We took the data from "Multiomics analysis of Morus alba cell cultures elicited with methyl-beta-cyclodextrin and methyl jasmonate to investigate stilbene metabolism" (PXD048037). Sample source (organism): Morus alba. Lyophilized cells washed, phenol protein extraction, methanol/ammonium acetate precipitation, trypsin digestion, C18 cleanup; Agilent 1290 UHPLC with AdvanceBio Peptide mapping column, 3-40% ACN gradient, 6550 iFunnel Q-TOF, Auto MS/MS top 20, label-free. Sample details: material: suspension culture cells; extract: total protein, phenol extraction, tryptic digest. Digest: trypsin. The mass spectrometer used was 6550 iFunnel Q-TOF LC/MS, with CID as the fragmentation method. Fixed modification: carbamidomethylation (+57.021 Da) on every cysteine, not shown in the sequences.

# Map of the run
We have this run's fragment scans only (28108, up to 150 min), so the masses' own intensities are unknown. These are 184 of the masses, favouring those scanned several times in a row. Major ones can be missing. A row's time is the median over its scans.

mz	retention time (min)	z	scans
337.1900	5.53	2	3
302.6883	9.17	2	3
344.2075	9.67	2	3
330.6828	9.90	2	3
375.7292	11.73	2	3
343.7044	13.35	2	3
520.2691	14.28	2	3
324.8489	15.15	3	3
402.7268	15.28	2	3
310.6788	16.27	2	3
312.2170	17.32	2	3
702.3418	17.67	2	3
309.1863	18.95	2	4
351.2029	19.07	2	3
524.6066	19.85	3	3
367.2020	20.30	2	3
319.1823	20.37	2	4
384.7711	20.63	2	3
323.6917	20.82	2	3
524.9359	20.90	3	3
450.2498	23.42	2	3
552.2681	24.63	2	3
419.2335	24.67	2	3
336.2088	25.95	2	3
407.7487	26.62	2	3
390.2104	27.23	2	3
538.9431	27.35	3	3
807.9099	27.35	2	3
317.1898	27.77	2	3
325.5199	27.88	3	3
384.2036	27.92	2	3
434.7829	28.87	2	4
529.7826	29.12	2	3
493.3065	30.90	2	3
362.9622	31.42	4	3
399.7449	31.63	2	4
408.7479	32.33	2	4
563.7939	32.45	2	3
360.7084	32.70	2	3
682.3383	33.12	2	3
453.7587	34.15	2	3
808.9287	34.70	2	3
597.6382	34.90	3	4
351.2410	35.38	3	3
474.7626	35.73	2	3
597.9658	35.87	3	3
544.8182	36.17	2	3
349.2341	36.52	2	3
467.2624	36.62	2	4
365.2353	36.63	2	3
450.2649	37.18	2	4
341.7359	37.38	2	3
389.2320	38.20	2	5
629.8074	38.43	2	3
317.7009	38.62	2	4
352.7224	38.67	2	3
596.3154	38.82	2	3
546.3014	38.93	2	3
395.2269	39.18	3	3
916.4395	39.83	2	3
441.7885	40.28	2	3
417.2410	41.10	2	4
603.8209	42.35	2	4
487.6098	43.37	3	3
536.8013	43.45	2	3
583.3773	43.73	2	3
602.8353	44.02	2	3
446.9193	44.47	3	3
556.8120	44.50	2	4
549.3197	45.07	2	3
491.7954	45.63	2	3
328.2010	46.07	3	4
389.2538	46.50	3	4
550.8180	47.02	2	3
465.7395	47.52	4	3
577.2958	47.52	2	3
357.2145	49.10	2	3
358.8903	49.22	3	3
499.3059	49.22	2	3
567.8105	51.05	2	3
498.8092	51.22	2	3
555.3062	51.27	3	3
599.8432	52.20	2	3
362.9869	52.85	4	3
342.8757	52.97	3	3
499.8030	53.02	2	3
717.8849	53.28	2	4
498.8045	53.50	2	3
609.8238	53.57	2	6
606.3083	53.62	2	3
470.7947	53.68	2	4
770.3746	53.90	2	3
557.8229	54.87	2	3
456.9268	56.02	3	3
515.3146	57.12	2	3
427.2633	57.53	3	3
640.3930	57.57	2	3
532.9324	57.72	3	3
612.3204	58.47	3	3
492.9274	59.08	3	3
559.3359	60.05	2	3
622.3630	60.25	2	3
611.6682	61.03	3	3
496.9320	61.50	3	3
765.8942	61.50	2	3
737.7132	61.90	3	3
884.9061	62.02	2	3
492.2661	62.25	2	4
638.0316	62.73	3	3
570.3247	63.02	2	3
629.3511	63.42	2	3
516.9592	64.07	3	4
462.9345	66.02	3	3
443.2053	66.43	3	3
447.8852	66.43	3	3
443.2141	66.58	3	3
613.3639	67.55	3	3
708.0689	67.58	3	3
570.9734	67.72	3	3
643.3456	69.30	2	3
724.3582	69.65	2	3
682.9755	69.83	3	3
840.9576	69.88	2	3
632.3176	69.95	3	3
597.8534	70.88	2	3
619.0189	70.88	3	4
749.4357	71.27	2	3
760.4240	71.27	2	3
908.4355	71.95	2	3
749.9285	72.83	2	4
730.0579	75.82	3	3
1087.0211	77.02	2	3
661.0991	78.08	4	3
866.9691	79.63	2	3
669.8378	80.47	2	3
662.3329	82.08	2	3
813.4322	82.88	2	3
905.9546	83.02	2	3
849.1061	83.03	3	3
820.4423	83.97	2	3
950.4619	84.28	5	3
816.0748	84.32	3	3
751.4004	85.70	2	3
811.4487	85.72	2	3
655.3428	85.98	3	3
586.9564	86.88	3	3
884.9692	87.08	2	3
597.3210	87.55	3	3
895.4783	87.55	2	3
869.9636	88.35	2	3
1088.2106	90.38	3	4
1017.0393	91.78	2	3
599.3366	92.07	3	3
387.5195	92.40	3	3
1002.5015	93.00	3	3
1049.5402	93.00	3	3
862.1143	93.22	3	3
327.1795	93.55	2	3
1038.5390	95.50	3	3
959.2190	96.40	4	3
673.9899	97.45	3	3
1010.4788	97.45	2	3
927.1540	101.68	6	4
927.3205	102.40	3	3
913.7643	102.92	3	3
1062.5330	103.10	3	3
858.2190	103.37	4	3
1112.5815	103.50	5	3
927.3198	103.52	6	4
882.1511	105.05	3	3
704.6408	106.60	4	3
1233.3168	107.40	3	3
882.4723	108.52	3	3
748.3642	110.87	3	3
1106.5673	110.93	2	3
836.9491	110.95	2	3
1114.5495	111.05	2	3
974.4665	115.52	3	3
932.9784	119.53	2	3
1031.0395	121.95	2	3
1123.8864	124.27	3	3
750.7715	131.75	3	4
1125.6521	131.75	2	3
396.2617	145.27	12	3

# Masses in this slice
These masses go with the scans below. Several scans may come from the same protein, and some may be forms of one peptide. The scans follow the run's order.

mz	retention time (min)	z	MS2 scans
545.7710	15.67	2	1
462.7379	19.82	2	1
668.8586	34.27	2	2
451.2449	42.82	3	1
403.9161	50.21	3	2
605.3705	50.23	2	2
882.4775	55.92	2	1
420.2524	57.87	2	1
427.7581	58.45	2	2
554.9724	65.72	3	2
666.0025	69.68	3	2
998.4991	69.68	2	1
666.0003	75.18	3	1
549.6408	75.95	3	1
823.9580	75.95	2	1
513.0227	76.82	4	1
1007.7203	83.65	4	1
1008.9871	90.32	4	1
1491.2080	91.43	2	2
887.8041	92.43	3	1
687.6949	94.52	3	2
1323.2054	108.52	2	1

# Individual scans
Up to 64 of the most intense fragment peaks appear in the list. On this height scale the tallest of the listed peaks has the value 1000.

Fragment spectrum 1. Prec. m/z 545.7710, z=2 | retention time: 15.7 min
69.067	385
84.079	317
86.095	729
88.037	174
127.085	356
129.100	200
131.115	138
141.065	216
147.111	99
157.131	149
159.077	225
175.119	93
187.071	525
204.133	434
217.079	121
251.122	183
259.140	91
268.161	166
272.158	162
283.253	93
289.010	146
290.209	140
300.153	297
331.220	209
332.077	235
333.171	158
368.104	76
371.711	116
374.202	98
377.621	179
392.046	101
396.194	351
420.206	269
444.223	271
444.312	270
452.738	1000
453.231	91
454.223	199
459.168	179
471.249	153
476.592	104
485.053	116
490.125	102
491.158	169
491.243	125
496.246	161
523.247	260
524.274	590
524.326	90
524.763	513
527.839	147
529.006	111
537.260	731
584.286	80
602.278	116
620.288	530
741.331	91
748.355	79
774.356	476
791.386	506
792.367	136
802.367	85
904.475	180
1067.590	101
Annotated peaks:
147.111	y1
204.133	y2
333.171	y3
420.206	y4
491.243	y5
620.288	y6
791.386	y7
396.194	y7(2+)
904.475	y8
452.738	y8(2+)
187.071	b2
300.153	b3
471.249	b4
129.100	y1-H2O
602.278	y6-H2O
774.356	y7-NH3
444.223	y8-NH3(2+)
454.223	b4-NH3
741.331	b7-NH3
159.077	a2
272.158	a3
537.260	prec-NH3(2+)
217.079	SE internal
84.079	K-NH3 immonium
86.095	L/I immonium
Best hit: DAIK(carb)EASEGK, probability 0.90
Source protein: Glyceraldehyde-3-phosphate dehydrogenase (L484_006727, W9RTC6, Morus notabilis)

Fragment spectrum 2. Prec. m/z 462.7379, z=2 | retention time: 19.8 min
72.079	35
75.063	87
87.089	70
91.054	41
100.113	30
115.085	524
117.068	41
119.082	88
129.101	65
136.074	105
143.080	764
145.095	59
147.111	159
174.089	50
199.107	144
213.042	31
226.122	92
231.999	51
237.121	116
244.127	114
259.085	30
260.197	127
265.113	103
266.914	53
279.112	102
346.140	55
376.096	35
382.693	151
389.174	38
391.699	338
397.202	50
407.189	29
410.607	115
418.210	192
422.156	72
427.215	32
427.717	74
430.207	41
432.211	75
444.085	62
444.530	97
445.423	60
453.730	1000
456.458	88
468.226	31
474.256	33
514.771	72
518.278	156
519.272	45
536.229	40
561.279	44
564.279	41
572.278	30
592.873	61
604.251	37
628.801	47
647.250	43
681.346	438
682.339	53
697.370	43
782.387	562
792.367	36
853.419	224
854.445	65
Annotated peaks:
147.111	y1
260.197	y2
518.278	y4
681.346	y5
782.387	y6
391.699	y6(2+)
853.419	y7
427.215	y7(2+)
143.080	b2
244.127	b3
407.189	b4
536.229	b5
129.101	y1-H2O
382.693	y6-H2O(2+)
418.210	y7-H2O(2+)
226.122	b3-H2O
389.174	b4-H2O
647.250	b6-H2O
115.085	a2
453.730	prec-H2O(2+)
237.121	TY-CO internal
265.113	TY internal
422.156	YEE internal
136.074	Y immonium
Best hit: AATYEEIK, probability 0.99
Source protein: Glyceraldehyde-3-phosphate dehydrogenase (L484_006727, W9RTC6, Morus notabilis)

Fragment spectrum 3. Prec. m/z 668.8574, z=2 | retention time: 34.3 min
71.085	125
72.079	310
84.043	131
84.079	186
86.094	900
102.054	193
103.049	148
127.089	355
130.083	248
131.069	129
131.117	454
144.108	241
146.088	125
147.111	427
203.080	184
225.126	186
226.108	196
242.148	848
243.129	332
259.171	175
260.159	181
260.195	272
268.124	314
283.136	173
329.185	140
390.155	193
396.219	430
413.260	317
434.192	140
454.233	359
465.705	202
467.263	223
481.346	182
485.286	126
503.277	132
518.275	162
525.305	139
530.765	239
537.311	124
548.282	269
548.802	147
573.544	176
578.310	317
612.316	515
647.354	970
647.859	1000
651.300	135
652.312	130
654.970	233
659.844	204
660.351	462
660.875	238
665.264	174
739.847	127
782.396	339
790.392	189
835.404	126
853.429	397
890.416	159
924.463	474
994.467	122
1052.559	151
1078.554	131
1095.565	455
Against scan 2, the neutral mass is about 412.24 Da heavier. Recurring here: scan 2's y1, y2, y4, y6 and y7.
Annotated peaks:
147.111	y1
260.195	y2
518.275	y4
782.396	y6
853.429	y7
924.463	y8
1095.565	y9
548.282	y9(2+)
612.316	y10(2+)
242.148	b2
835.404	y7-H2O
454.233	y8-NH3(2+)
1078.554	y9-NH3
225.126	b2-NH3
396.219	b3-NH3
467.263	b4-NH3
537.311	b5-H2O
659.844	prec-H2O(2+)
660.351	prec-NH3(2+)
84.043	E-H2O immonium
84.079	K-NH3 immonium
86.094	L/I immonium
102.054	E immonium
Best hit: IQK(carb)AATYEEIK, probability 0.90
Source protein: Glyceraldehyde-3-phosphate dehydrogenase (L484_006727, W9RTC6, Morus notabilis)

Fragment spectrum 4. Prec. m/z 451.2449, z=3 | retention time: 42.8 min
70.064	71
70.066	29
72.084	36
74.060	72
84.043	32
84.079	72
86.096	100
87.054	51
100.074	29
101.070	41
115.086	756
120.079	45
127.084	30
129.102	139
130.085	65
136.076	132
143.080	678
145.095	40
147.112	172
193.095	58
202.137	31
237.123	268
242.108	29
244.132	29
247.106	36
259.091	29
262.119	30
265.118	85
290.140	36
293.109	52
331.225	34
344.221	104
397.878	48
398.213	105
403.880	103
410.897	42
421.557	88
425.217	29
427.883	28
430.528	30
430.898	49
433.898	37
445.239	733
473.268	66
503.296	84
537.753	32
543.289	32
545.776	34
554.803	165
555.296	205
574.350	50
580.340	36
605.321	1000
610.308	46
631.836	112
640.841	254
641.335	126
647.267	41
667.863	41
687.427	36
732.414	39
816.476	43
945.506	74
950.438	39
Compared with scan 2, this peptide measures about 427.25 Da heavier. Shared peaks include that scan's b2, b3 and y1. Moved by the same mass, divided by the ion's charge: scan 2's y6(2+) to 605.321 (y10(2+) here), y7(2+) to 640.841 (y11(2+) here).
Annotated peaks:
147.112	y1
74.060	y1(2+)
574.350	y5
687.427	y6
344.221	y6(2+)
816.476	y7
945.506	y8
473.268	y8(2+)
554.803	y9(2+)
605.321	y10(2+)
403.880	y10(3+)
640.841	y11(2+)
143.080	b2
244.132	b3
129.102	y1-H2O
130.085	y1-NH3
631.836	y11-H2O(2+)
647.267	b6-H2O
537.753	b10-H2O(2+)
115.086	a2
445.239	prec-H2O(3+)
237.123	TY-CO internal
247.106	TY-H2O internal
259.091	EE internal
265.118	TY internal
293.109	YE internal
84.043	E-H2O immonium
84.079	K-NH3 immonium
86.096	L/I immonium
136.076	Y immonium
Best hit: AATYEEIKDAIK, probability 0.99
Source protein: Glyceraldehyde-3-phosphate dehydrogenase (L484_006727, W9RTC6, Morus notabilis)

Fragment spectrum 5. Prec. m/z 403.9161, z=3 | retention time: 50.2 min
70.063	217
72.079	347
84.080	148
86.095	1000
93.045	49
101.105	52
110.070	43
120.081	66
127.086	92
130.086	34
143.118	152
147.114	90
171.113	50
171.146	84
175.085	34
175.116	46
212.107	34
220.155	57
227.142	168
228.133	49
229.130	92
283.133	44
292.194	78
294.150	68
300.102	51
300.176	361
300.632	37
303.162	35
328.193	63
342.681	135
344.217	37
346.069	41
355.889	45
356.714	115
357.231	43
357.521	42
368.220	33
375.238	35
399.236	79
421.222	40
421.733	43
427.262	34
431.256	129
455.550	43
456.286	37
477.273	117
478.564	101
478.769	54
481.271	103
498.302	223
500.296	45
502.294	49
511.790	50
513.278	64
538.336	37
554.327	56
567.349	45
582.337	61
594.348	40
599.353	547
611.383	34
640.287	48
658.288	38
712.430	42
Annotated peaks:
147.114	y1
431.256	y4
502.294	y5
599.353	y6
300.176	y6(2+)
712.430	y7
356.714	y7(2+)
171.113	b2
228.133	b3
399.236	b4
498.302	b5
611.383	b6
130.086	y1-NH3
481.271	b5-NH3
594.348	b6-NH3
143.118	a2
229.130	GK(carb) internal
328.193	VGK(carb) internal
427.262	VGK(carb)V internal
70.063	P immonium
72.079	V immonium
84.080	K-NH3 immonium
86.095	L/I immonium
Best hit: AVGK(carb)VLPALNGK, probability 0.90
Source protein: Glyceraldehyde-3-phosphate dehydrogenase (L484_006727, W9RTC6, Morus notabilis)

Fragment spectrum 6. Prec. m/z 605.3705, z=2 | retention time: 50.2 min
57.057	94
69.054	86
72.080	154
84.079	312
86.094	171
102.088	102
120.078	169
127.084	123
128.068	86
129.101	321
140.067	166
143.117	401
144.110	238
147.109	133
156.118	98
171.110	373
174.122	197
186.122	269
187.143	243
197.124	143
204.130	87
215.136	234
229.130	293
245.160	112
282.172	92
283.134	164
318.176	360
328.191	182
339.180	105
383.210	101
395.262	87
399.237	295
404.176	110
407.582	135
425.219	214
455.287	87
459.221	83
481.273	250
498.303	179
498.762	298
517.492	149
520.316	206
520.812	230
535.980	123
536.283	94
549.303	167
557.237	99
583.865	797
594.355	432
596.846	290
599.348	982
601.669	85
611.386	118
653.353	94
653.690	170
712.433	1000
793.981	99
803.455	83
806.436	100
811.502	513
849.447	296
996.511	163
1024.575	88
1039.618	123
The same neutral mass as scan 5, in a different charge state and at about the same time. The peaks in common include scan 5's b2, b4, b5, b6, y6 and y7.
Annotated peaks:
204.130	y2
318.176	y3
599.348	y6
712.433	y7
811.502	y8
1039.618	y10
520.316	y10(2+)
171.110	b2
399.237	b4
498.303	b5
611.386	b6
129.101	y1-H2O
186.122	y2-H2O
481.273	b5-NH3
594.355	b6-NH3
143.117	a2
596.846	prec-NH3(2+)
229.130	GK(carb) internal
395.262	LPAL internal
72.080	V immonium
86.094	L/I immonium
Best hit: AVGK(carb)VLPALNGK, probability 0.90
Source protein: Glyceraldehyde-3-phosphate dehydrogenase (L484_006727, W9RTC6, Morus notabilis)

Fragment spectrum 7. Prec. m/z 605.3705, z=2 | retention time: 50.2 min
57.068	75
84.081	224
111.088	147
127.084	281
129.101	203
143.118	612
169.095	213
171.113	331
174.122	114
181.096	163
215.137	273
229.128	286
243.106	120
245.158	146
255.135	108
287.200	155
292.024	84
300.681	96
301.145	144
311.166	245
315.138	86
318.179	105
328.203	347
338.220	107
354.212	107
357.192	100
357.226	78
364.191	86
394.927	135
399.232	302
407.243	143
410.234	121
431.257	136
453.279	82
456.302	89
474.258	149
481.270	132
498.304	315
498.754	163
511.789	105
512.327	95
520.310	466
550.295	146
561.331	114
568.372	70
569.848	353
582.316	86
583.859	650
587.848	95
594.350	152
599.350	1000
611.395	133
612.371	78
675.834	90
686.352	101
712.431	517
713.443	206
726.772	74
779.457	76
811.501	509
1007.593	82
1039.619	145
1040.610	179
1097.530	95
The same precursor as scan 6 and at about the same time. Shared peaks include that scan's b5, b6, y3, y6, y7, y8, y10 and y10(2+).
Annotated peaks:
318.179	y3
431.257	y4
599.350	y6
712.431	y7
811.501	y8
1039.619	y10
520.310	y10(2+)
569.848	y11(2+)
171.113	b2
399.232	b4
498.304	b5
611.395	b6
129.101	y1-H2O
301.145	y3-NH3
582.316	y6-NH3
561.331	y11-NH3(2+)
481.270	b5-NH3
594.350	b6-NH3
143.118	a2
169.095	PA internal
229.128	GK(carb) internal
84.081	K-NH3 immonium
Best hit: AVGK(carb)VLPALNGK, probability 0.90
Source protein: Glyceraldehyde-3-phosphate dehydrogenase (L484_006727, W9RTC6, Morus notabilis)

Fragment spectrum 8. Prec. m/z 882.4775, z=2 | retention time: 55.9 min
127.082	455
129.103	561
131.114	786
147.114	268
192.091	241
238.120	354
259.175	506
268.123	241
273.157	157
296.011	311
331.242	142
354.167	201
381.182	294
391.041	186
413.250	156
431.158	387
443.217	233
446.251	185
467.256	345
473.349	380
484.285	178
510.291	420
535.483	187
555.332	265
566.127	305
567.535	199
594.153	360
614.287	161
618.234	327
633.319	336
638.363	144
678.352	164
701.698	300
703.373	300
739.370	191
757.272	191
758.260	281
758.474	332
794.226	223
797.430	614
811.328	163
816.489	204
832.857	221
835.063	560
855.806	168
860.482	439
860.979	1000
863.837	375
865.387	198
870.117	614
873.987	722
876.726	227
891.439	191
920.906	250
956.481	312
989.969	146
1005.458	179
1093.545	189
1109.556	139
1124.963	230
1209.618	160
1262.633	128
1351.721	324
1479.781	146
Annotated peaks:
147.114	y1
331.242	y3
816.489	y7
1209.618	y10
1351.721	y12
413.250	b3
484.285	b4
555.332	b5
129.103	y1-H2O
467.256	b4-NH3
638.363	b6-H2O
873.987	prec-NH3(2+)
Best hit: IQK(carb)AATYEEIKDAIK, probability 0.20 or (carb)-IQKAATYEEIKDAIK, probability 0.15
Source protein: Glyceraldehyde-3-phosphate dehydrogenase (L484_006727, W9RTC6, Morus notabilis), if the peptide is right

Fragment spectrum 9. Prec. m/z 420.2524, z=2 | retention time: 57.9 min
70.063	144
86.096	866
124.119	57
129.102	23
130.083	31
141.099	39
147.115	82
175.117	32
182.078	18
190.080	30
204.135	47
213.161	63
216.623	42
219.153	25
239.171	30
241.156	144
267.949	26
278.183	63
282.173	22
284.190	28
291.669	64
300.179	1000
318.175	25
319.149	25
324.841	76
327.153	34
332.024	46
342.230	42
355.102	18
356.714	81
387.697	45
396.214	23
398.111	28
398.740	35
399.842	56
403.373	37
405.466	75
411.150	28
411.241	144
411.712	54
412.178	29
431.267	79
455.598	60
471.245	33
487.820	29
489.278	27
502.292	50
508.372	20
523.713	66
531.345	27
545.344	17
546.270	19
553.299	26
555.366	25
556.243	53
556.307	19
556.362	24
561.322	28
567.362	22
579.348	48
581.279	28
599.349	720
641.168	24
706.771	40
Relative to scan 6, the neutral mass is about 370.24 Da lighter. Recurring here: scan 6's y2, y3 and y6. Shifted by that mass: that scan's b6 to 241.156 (b2 here).
Annotated peaks:
147.115	y1
204.135	y2
318.175	y3
431.267	y4
502.292	y5
599.349	y6
300.179	y6(2+)
241.156	b2
129.102	y1-H2O
291.669	y6-NH3(2+)
213.161	a2
411.241	prec-H2O(2+)
70.063	P immonium
86.096	L/I immonium
Best hit: (fo)-VLPALNGK, probability 0.80
Source protein: Glyceraldehyde-3-phosphate dehydrogenase (L484_006727, W9RTC6, Morus notabilis), if the peptide is right

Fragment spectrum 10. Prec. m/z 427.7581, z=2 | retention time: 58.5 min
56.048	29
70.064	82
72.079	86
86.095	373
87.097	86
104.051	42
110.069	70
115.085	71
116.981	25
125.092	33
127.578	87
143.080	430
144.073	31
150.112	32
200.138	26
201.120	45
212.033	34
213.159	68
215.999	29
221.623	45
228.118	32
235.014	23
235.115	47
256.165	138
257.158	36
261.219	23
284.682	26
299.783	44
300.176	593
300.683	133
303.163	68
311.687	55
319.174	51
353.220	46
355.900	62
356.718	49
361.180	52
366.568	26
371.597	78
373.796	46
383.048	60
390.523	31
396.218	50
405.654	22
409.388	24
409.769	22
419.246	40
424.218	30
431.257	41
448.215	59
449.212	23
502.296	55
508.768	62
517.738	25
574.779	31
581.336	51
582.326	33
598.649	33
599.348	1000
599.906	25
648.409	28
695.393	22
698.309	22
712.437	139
Compared with scan 6, the neutral mass is about 355.22 Da lighter. Shared peaks include that scan's y6 and y7. Shifted by that mass: that scan's b5 to 143.080 (b1 here), b6 to 256.165 (b2 here).
Annotated peaks:
431.257	y4
502.296	y5
599.348	y6
300.176	y6(2+)
712.437	y7
356.718	y7(2+)
143.080	b1
256.165	b2
353.220	b3
582.326	y6-NH3
695.393	y7-NH3
115.085	a1
419.246	prec-NH3(2+)
70.064	P immonium
72.079	V immonium
86.095	L/I immonium
Best hit: (carb)-VLPALNGK, probability 0.75
Source protein: Glyceraldehyde-3-phosphate dehydrogenase (L484_006727, W9RTC6, Morus notabilis), if the peptide is right

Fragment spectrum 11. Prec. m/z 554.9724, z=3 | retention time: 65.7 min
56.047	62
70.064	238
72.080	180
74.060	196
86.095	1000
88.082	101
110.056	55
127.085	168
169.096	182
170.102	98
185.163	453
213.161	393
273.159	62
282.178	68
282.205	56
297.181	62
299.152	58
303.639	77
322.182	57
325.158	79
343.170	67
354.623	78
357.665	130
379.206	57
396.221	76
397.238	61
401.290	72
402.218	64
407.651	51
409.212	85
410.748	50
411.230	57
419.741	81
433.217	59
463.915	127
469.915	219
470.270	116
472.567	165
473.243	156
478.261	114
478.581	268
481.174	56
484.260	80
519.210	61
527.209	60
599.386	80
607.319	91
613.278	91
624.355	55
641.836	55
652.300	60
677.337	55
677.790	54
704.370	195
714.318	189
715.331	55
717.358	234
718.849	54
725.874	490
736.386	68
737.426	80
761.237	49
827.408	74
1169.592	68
Annotated peaks:
322.182	y2
409.212	y3
613.278	y5
714.318	y6
357.665	y6(2+)
827.408	y7
1169.592	y10
641.836	y11(2+)
725.874	y13(2+)
213.161	b2
717.358	y13-NH3(2+)
736.386	b14-NH3(2+)
185.163	a2
169.096	PA internal
343.170	NGK(carb) internal
396.221	PALN internal
70.064	P immonium
72.080	V immonium
74.060	T immonium
86.095	L/I immonium
Best hit: VLPALNGK(carb)LTGM(ox)SFR, probability 0.75
Source protein: Glyceraldehyde-3-phosphate dehydrogenase (L484_006727, W9RTC6, Morus notabilis), if the peptide is right

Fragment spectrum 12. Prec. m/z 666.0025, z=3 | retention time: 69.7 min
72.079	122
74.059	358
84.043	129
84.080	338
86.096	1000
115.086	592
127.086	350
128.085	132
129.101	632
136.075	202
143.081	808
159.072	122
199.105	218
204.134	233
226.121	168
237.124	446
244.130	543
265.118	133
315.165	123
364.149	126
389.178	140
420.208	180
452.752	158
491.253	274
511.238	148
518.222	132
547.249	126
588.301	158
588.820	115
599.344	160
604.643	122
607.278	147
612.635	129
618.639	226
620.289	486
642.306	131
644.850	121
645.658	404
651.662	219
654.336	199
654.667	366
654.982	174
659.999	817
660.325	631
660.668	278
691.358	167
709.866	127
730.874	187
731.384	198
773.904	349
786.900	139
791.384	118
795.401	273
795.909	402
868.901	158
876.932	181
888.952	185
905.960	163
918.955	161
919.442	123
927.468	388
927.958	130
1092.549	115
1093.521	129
Against scan 1, the neutral mass is about 905.46 Da heavier. Shared peaks include that scan's y2, y4, y5, y6 and y7.
Annotated peaks:
74.059	y1(2+)
204.134	y2
420.208	y4
491.253	y5
620.289	y6
791.384	y7
730.874	y13(2+)
795.401	y14(2+)
876.932	y15(2+)
927.468	y16(2+)
618.639	y16(3+)
143.081	b2
244.130	b3
511.238	b9(2+)
129.101	y1-H2O
315.165	y3-H2O
237.124	y5-H2O(2+)
786.900	y14-NH3(2+)
918.955	y16-NH3(2+)
226.121	b3-H2O
389.178	b4-H2O
518.222	b5-H2O
115.086	a2
659.999	prec-H2O(3+)
660.325	prec-NH3(3+)
265.118	TY internal
84.043	E-H2O immonium
84.080	K-NH3 immonium
86.096	L/I immonium
136.075	Y immonium
795.909	y14(2+) M+1
Best hit: AATYEEIKDAIK(carb)EASEGK, probability 0.85
Source protein: Glyceraldehyde-3-phosphate dehydrogenase (L484_006727, W9RTC6, Morus notabilis)

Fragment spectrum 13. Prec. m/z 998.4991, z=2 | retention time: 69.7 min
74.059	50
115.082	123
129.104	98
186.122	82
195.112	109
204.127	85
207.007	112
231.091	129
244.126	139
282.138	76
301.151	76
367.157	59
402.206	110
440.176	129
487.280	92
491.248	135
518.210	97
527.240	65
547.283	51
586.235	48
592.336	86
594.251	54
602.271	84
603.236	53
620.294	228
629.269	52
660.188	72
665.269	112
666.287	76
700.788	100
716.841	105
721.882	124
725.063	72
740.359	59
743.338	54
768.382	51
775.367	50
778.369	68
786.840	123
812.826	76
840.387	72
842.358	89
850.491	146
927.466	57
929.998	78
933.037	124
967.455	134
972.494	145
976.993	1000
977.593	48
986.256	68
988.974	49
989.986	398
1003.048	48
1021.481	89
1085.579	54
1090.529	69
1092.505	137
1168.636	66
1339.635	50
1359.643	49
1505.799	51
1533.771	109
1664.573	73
The same neutral mass as scan 12, in a different charge state and at about the same time. Recurring here: scan 12's b3, y5, y6 and y16(2+).
Annotated peaks:
491.248	y5
620.294	y6
1090.529	y10
927.466	y16(2+)
244.126	b3
665.269	b6
778.369	b7
1021.481	b9
1092.505	b10
129.104	y1-H2O
186.122	y2-H2O
602.271	y6-H2O
721.882	y13-H2O(2+)
989.986	prec-NH3(2+)
74.059	T immonium
Best hit: AATYEEIKDAIK(carb)EASEGK, probability 0.90
Source protein: Glyceraldehyde-3-phosphate dehydrogenase (L484_006727, W9RTC6, Morus notabilis)

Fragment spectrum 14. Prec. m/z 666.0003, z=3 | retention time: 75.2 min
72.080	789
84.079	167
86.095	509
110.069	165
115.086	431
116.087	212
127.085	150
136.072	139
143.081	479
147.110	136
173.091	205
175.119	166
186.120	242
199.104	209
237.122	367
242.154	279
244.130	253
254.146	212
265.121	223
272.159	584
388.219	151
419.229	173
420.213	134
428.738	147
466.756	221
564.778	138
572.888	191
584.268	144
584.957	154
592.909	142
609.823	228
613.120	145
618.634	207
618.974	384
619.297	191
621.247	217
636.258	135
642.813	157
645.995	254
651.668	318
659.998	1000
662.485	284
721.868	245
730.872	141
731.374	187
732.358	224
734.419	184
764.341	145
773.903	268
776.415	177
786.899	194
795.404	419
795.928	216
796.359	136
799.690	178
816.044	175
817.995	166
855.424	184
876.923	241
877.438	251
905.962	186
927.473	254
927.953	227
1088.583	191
Annotated peaks:
609.823	y11(2+)
730.872	y13(2+)
795.404	y14(2+)
876.923	y15(2+)
584.957	y15(3+)
927.473	y16(2+)
143.081	b2
244.130	b3
173.091	y1-NH3
721.868	y13-H2O(2+)
786.899	y14-NH3(2+)
115.086	a2
659.998	prec-H2O(3+)
86.095	L/I immonium
731.374	y13(2+) M+1
Best hit: AATYEEIKDAIKEASEGK(carb), probability 0.25 or AATYEEIK(carb)DAIKEASEGK, probability 0.10
Source protein: Glyceraldehyde-3-phosphate dehydrogenase (L484_006727, W9RTC6, Morus notabilis), if the peptide is right

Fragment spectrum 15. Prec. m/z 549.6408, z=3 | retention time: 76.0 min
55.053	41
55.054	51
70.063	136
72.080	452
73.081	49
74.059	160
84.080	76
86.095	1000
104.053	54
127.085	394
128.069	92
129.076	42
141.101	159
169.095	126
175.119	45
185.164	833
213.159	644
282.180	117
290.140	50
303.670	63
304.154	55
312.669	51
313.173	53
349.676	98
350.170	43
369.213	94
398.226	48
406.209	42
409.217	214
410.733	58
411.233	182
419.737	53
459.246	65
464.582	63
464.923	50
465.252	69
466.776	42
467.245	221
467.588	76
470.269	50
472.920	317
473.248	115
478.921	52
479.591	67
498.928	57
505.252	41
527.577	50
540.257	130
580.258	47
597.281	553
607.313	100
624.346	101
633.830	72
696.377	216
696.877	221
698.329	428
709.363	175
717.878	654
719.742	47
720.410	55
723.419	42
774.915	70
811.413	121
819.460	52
Annotated peaks:
175.119	y1
409.217	y3
540.257	y4
597.281	y5
698.329	y6
811.413	y7
406.209	y7(2+)
633.830	y11(2+)
717.878	y13(2+)
478.921	y13(3+)
213.159	b2
580.258	y5-NH3
290.140	y5-H2O(2+)
709.363	y13-NH3(2+)
819.460	b8-NH3
466.776	b9-NH3(2+)
185.164	a2
282.180	LPA internal
624.346	PALNGK(carb) internal
70.063	P immonium
72.080	V immonium
74.059	T immonium
86.095	L/I immonium
104.053	M immonium
Best hit: VLPALNGK(carb)LTGMSFR, probability 0.85
Source protein: Glyceraldehyde-3-phosphate dehydrogenase (L484_006727, W9RTC6, Morus notabilis)

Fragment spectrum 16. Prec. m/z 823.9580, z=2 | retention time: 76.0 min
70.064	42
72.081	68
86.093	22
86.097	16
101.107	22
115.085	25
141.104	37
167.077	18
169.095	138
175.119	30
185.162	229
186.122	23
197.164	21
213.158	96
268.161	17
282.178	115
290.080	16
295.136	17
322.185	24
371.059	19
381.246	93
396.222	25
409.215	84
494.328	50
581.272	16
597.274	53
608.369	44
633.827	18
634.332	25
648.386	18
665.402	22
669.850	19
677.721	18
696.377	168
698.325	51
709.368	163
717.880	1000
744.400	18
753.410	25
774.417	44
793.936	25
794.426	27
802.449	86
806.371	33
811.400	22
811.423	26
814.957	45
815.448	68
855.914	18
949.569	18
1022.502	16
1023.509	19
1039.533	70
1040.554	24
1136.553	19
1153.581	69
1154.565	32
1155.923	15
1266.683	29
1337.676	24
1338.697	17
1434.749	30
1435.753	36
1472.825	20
Same neutral mass as scan 15, at another charge and at about the same time. The peaks in common include that scan's b2, y1, y3, y5, y6, y7, y11(2+) and y13(2+).
Annotated peaks:
175.119	y1
322.185	y2
409.215	y3
597.274	y5
698.325	y6
811.423	y7
1039.533	y9
1153.581	y10
1266.683	y11
633.827	y11(2+)
1337.676	y12
1434.749	y13
717.880	y13(2+)
774.417	y14(2+)
213.158	b2
381.246	b4
494.328	b5
608.369	b6
665.402	b7
949.569	b9
1022.502	y9-NH3
1136.553	y10-NH3
709.368	y13-NH3(2+)
185.162	a2
814.957	prec-H2O(2+)
815.448	prec-NH3(2+)
169.095	PA internal
282.178	LPA internal
396.222	PALN internal
70.064	P immonium
72.081	V immonium
86.097	L/I immonium
634.332	y11(2+) M+1
1023.509	y9-NH3 M+1
1435.753	y13 M+1
Best hit: VLPALNGK(carb)LTGMSFR, probability 0.85
Source protein: Glyceraldehyde-3-phosphate dehydrogenase (L484_006727, W9RTC6, Morus notabilis)

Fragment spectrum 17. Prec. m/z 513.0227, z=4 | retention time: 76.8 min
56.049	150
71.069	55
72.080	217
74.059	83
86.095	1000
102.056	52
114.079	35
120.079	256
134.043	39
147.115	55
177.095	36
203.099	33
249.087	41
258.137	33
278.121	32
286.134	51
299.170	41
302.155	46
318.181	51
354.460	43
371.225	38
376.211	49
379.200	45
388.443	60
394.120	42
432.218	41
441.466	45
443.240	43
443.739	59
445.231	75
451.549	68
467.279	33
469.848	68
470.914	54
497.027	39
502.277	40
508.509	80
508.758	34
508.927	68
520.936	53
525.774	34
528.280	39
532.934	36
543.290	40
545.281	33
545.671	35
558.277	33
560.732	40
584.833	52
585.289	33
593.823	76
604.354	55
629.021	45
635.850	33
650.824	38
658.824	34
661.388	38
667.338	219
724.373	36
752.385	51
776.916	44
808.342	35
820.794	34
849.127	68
Annotated peaks:
147.115	y1
74.059	y1(2+)
376.211	y3
661.388	y6
443.240	y8(2+)
543.290	y10(2+)
593.823	y11(2+)
667.338	y12(2+)
445.231	y12(3+)
752.385	y14(2+)
318.181	b3
658.824	y12-NH3(2+)
528.280	b5-H2O
585.289	b6-H2O
508.509	prec-H2O(4+)
508.758	prec-NH3(4+)
249.087	M(ox)T internal
72.080	V immonium
86.095	L/I immonium
102.056	E immonium
120.079	F immonium
Best hit: FGIVEGLM(ox)TTVHSITATQK, probability 0.90
Source protein: Glyceraldehyde-3-phosphate dehydrogenase (L484_006727, W9RTC6, Morus notabilis)

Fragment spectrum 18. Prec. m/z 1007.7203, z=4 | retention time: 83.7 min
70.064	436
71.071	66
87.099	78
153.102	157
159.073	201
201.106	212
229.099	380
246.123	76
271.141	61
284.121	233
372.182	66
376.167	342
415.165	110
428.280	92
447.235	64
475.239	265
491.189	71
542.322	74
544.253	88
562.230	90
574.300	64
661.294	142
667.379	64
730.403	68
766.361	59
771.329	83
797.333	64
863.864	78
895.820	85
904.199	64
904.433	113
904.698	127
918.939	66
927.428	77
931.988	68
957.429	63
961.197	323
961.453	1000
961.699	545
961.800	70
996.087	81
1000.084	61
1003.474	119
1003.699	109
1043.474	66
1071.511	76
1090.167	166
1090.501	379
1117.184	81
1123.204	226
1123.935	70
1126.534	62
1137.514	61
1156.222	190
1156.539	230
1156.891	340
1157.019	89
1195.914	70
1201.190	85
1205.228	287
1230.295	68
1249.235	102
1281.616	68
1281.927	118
Annotated peaks:
428.280	y4
1043.474	y19(2+)
1156.539	y21(2+)
1090.167	y29(3+)
1123.204	y30(3+)
1156.222	y31(3+)
1205.228	y32(3+)
961.197	y34(4+)
284.121	b3
415.165	b4
562.230	b5
661.294	b6
927.428	b25(3+)
1003.474	prec-NH3(4+)
271.141	GVN internal
376.167	PMF internal
475.239	PMFV internal
574.300	PMFVV internal
70.064	P immonium
961.453	y34(4+) M+1
961.699	y34(4+) M+2
1090.501	y29(3+) M+1
Best hit: DAPMFVVGVNEHEYKPELDIVSNASCTTNCLAPLAK plus a calcium ion in place of two protons (+37.947 Da), site not determined, probability 0.40
Source protein: Glyceraldehyde-3-phosphate dehydrogenase (L484_006727, W9RTC6, Morus notabilis), if the peptide is right

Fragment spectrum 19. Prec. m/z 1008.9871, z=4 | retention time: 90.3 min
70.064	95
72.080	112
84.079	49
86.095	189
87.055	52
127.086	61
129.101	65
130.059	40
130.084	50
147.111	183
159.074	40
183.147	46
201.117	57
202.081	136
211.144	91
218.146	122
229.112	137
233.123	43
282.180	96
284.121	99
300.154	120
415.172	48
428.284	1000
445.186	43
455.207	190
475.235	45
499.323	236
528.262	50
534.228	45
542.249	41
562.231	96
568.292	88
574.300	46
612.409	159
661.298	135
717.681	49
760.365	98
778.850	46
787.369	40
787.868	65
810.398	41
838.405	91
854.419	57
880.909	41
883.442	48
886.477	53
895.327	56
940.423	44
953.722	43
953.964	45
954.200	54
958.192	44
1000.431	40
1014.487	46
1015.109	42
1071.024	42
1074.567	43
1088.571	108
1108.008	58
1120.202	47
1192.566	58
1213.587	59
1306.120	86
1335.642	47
Annotated peaks:
147.111	y1
218.146	y2
428.284	y4
499.323	y5
612.409	y6
886.477	y8
1088.571	y10
1335.642	y12
284.121	b3
415.172	b4
562.231	b5
661.298	b6
760.365	b7
1213.587	b21(2+)
838.405	b22(3+)
129.101	y1-H2O
130.084	y1-NH3
159.074	a2
183.147	PL-CO internal
202.081	SN internal
211.144	PL internal
282.180	LAP internal
475.235	PMFV internal
568.292	PELDI internal
574.300	PMFVV internal
70.064	P immonium
72.080	V immonium
84.079	K-NH3 immonium
86.095	L/I immonium
87.055	N immonium
Best hit: DAPMFVVGVNEHEYK(carb)PELDIVSNASCTTNCLAPLAK, probability 0.30
Source protein: Glyceraldehyde-3-phosphate dehydrogenase (L484_006727, W9RTC6, Morus notabilis), if the peptide is right

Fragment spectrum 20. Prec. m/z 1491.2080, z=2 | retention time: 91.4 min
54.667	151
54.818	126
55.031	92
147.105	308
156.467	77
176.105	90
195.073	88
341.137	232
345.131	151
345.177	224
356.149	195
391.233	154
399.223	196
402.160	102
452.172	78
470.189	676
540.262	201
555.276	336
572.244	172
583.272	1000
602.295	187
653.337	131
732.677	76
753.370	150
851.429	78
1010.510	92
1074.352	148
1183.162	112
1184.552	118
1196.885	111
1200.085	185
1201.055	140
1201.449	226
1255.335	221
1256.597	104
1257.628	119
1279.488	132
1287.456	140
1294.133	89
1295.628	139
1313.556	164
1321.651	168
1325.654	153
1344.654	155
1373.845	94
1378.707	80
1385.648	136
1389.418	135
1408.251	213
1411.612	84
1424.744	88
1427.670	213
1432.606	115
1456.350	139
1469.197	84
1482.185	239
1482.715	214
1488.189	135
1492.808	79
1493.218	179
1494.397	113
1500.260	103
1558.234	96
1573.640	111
Annotated peaks: none
Best hit: unassigned

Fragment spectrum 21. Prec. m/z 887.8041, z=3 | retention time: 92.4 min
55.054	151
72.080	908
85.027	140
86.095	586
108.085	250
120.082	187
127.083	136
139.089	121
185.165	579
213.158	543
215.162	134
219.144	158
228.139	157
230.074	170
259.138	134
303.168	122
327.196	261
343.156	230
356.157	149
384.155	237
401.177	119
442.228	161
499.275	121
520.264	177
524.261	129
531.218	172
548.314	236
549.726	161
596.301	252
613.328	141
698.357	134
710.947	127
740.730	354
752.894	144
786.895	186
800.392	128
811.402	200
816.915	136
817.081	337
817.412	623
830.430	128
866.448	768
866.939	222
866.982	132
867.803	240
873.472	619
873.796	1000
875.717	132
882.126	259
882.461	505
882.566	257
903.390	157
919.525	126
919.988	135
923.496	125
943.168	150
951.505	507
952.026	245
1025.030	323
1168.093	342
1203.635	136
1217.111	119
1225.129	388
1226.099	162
Annotated peaks:
548.314	y5
816.915	y15(2+)
866.448	y16(2+)
951.505	y18(2+)
1025.030	y19(2+)
1168.093	y21(2+)
1225.129	y22(2+)
817.081	y22(3+)
213.158	b2
327.196	b3
442.228	b4
613.328	b5
817.412	b7
596.301	b5-NH3
800.392	b7-NH3
830.430	b15-H2O(2+)
185.165	a2
882.126	prec-NH3(3+)
230.074	ND internal
401.177	NDK(carb) internal
72.080	V immonium
86.095	L/I immonium
120.082	F immonium
882.461	prec-NH3(3+) M+1
Best hit: VINDK(carb)FGIVEGLM(ox)TTVHSITATQK, probability 0.40
Source protein: Glyceraldehyde-3-phosphate dehydrogenase (L484_006727, W9RTC6, Morus notabilis), if the peptide is right

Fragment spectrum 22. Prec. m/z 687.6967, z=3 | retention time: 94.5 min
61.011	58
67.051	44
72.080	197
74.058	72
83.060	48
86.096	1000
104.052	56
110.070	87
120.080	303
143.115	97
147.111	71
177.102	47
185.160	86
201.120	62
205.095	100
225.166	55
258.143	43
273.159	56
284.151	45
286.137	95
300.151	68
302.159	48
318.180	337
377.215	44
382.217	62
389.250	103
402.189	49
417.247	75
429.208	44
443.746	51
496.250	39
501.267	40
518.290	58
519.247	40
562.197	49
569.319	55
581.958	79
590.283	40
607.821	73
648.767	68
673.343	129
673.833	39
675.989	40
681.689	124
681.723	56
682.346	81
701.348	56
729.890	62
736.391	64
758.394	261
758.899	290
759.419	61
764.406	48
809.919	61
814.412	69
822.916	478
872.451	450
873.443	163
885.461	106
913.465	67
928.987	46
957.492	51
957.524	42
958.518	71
Annotated peaks:
147.111	y1
913.465	y8
607.821	y11(2+)
673.343	y12(2+)
729.890	y13(2+)
758.394	y14(2+)
822.916	y15(2+)
872.451	y16(2+)
928.987	y17(2+)
957.492	y18(2+)
205.095	b2
318.180	b3
417.247	b4
258.143	y2-NH3
814.412	y15-NH3(2+)
177.102	a2
389.250	a4
681.689	prec-H2O(3+)
286.137	VEG internal
72.080	V immonium
86.096	L/I immonium
104.052	M immonium
110.070	H immonium
120.080	F immonium
758.899	y14(2+) M+1
Best hit: FGIVEGLMTTVHS(fo)ITATQK, probability 0.45 or FGIVEGLMTTVHSIT(fo)ATQK, probability 0.15 or FGIVEGLMTTVHSITAT(fo)QK, probability 0.15 or FGIVEGLMTT(fo)VHSITATQK, probability 0.05
Source protein: Glyceraldehyde-3-phosphate dehydrogenase (L484_006727, W9RTC6, Morus notabilis), if the peptide is right

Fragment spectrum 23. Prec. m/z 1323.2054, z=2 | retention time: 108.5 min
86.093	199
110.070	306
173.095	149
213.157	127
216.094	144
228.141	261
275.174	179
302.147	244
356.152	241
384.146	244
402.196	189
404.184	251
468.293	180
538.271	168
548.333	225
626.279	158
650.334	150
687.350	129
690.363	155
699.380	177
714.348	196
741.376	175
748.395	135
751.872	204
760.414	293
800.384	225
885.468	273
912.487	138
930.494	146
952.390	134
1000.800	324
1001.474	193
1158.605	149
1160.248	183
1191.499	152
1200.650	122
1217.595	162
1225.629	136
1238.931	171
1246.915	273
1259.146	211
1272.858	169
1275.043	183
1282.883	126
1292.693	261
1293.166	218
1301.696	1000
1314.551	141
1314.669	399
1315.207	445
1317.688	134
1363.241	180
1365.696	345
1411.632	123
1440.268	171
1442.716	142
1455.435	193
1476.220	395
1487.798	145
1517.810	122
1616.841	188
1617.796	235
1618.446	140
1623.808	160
Annotated peaks: none
Best hit: unidentified

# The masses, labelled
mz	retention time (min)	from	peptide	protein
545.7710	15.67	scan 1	DAIK(carb)EASEGK	Glyceraldehyde-3-phosphate dehydrogenase (W9RTC6)
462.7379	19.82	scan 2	AATYEEIK	Glyceraldehyde-3-phosphate dehydrogenase (W9RTC6)
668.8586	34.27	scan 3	IQK(carb)AATYEEIK	Glyceraldehyde-3-phosphate dehydrogenase (W9RTC6)
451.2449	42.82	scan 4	AATYEEIKDAIK	Glyceraldehyde-3-phosphate dehydrogenase (W9RTC6)
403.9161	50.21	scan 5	AVGK(carb)VLPALNGK	Glyceraldehyde-3-phosphate dehydrogenase (W9RTC6)
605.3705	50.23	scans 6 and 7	AVGK(carb)VLPALNGK	Glyceraldehyde-3-phosphate dehydrogenase (W9RTC6)
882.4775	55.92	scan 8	IQK(carb)AATYEEIKDAIK (only a guess)	Glyceraldehyde-3-phosphate dehydrogenase (W9RTC6), if the peptide is right
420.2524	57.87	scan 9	(fo)-VLPALNGK (uncertain)	Glyceraldehyde-3-phosphate dehydrogenase (W9RTC6), if the peptide is right
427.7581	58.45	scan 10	(carb)-VLPALNGK (uncertain)	Glyceraldehyde-3-phosphate dehydrogenase (W9RTC6), if the peptide is right
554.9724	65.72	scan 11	VLPALNGK(carb)LTGM(ox)SFR (uncertain)	Glyceraldehyde-3-phosphate dehydrogenase (W9RTC6), if the peptide is right
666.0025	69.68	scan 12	AATYEEIKDAIK(carb)EASEGK	Glyceraldehyde-3-phosphate dehydrogenase (W9RTC6)
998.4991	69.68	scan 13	AATYEEIKDAIK(carb)EASEGK	Glyceraldehyde-3-phosphate dehydrogenase (W9RTC6)
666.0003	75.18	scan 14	AATYEEIKDAIKEASEGK(carb) (only a guess)	Glyceraldehyde-3-phosphate dehydrogenase (W9RTC6), if the peptide is right
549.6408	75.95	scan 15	VLPALNGK(carb)LTGMSFR	Glyceraldehyde-3-phosphate dehydrogenase (W9RTC6)
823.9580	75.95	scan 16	VLPALNGK(carb)LTGMSFR	Glyceraldehyde-3-phosphate dehydrogenase (W9RTC6)
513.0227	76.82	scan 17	FGIVEGLM(ox)TTVHSITATQK	Glyceraldehyde-3-phosphate dehydrogenase (W9RTC6)
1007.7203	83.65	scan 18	DAPMFVVGVNEHEYKPELDIVSNASCTTNCLAPLAK, carrying a calcium ion in place of two protons (+37.947 Da) at an undetermined site (only a guess)	Glyceraldehyde-3-phosphate dehydrogenase (W9RTC6), if the peptide is right
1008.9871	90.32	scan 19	DAPMFVVGVNEHEYK(carb)PELDIVSNASCTTNCLAPLAK (only a guess)	Glyceraldehyde-3-phosphate dehydrogenase (W9RTC6), if the peptide is right
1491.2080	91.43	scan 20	unknown	-
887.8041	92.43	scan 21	VINDK(carb)FGIVEGLM(ox)TTVHSITATQK (only a guess)	Glyceraldehyde-3-phosphate dehydrogenase (W9RTC6), if the peptide is right
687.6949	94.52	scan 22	FGIVEGLMTTVHS(fo)ITATQK (only a guess)	Glyceraldehyde-3-phosphate dehydrogenase (W9RTC6), if the peptide is right
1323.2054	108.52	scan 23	unknown	-

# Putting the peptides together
- Scans 1, 2, 3, 4, 5, 6, 7, 12, 13, 15, 16 and 17: 8 peptides of Glyceraldehyde-3-phosphate dehydrogenase (L484_006727, W9RTC6, Morus notabilis). These scans cover residues 173-191, 221-239 and 254-274 of its 341 residues. Scans 8, 9, 10, 11, 14, 18, 19, 21 and 22 may belong here too.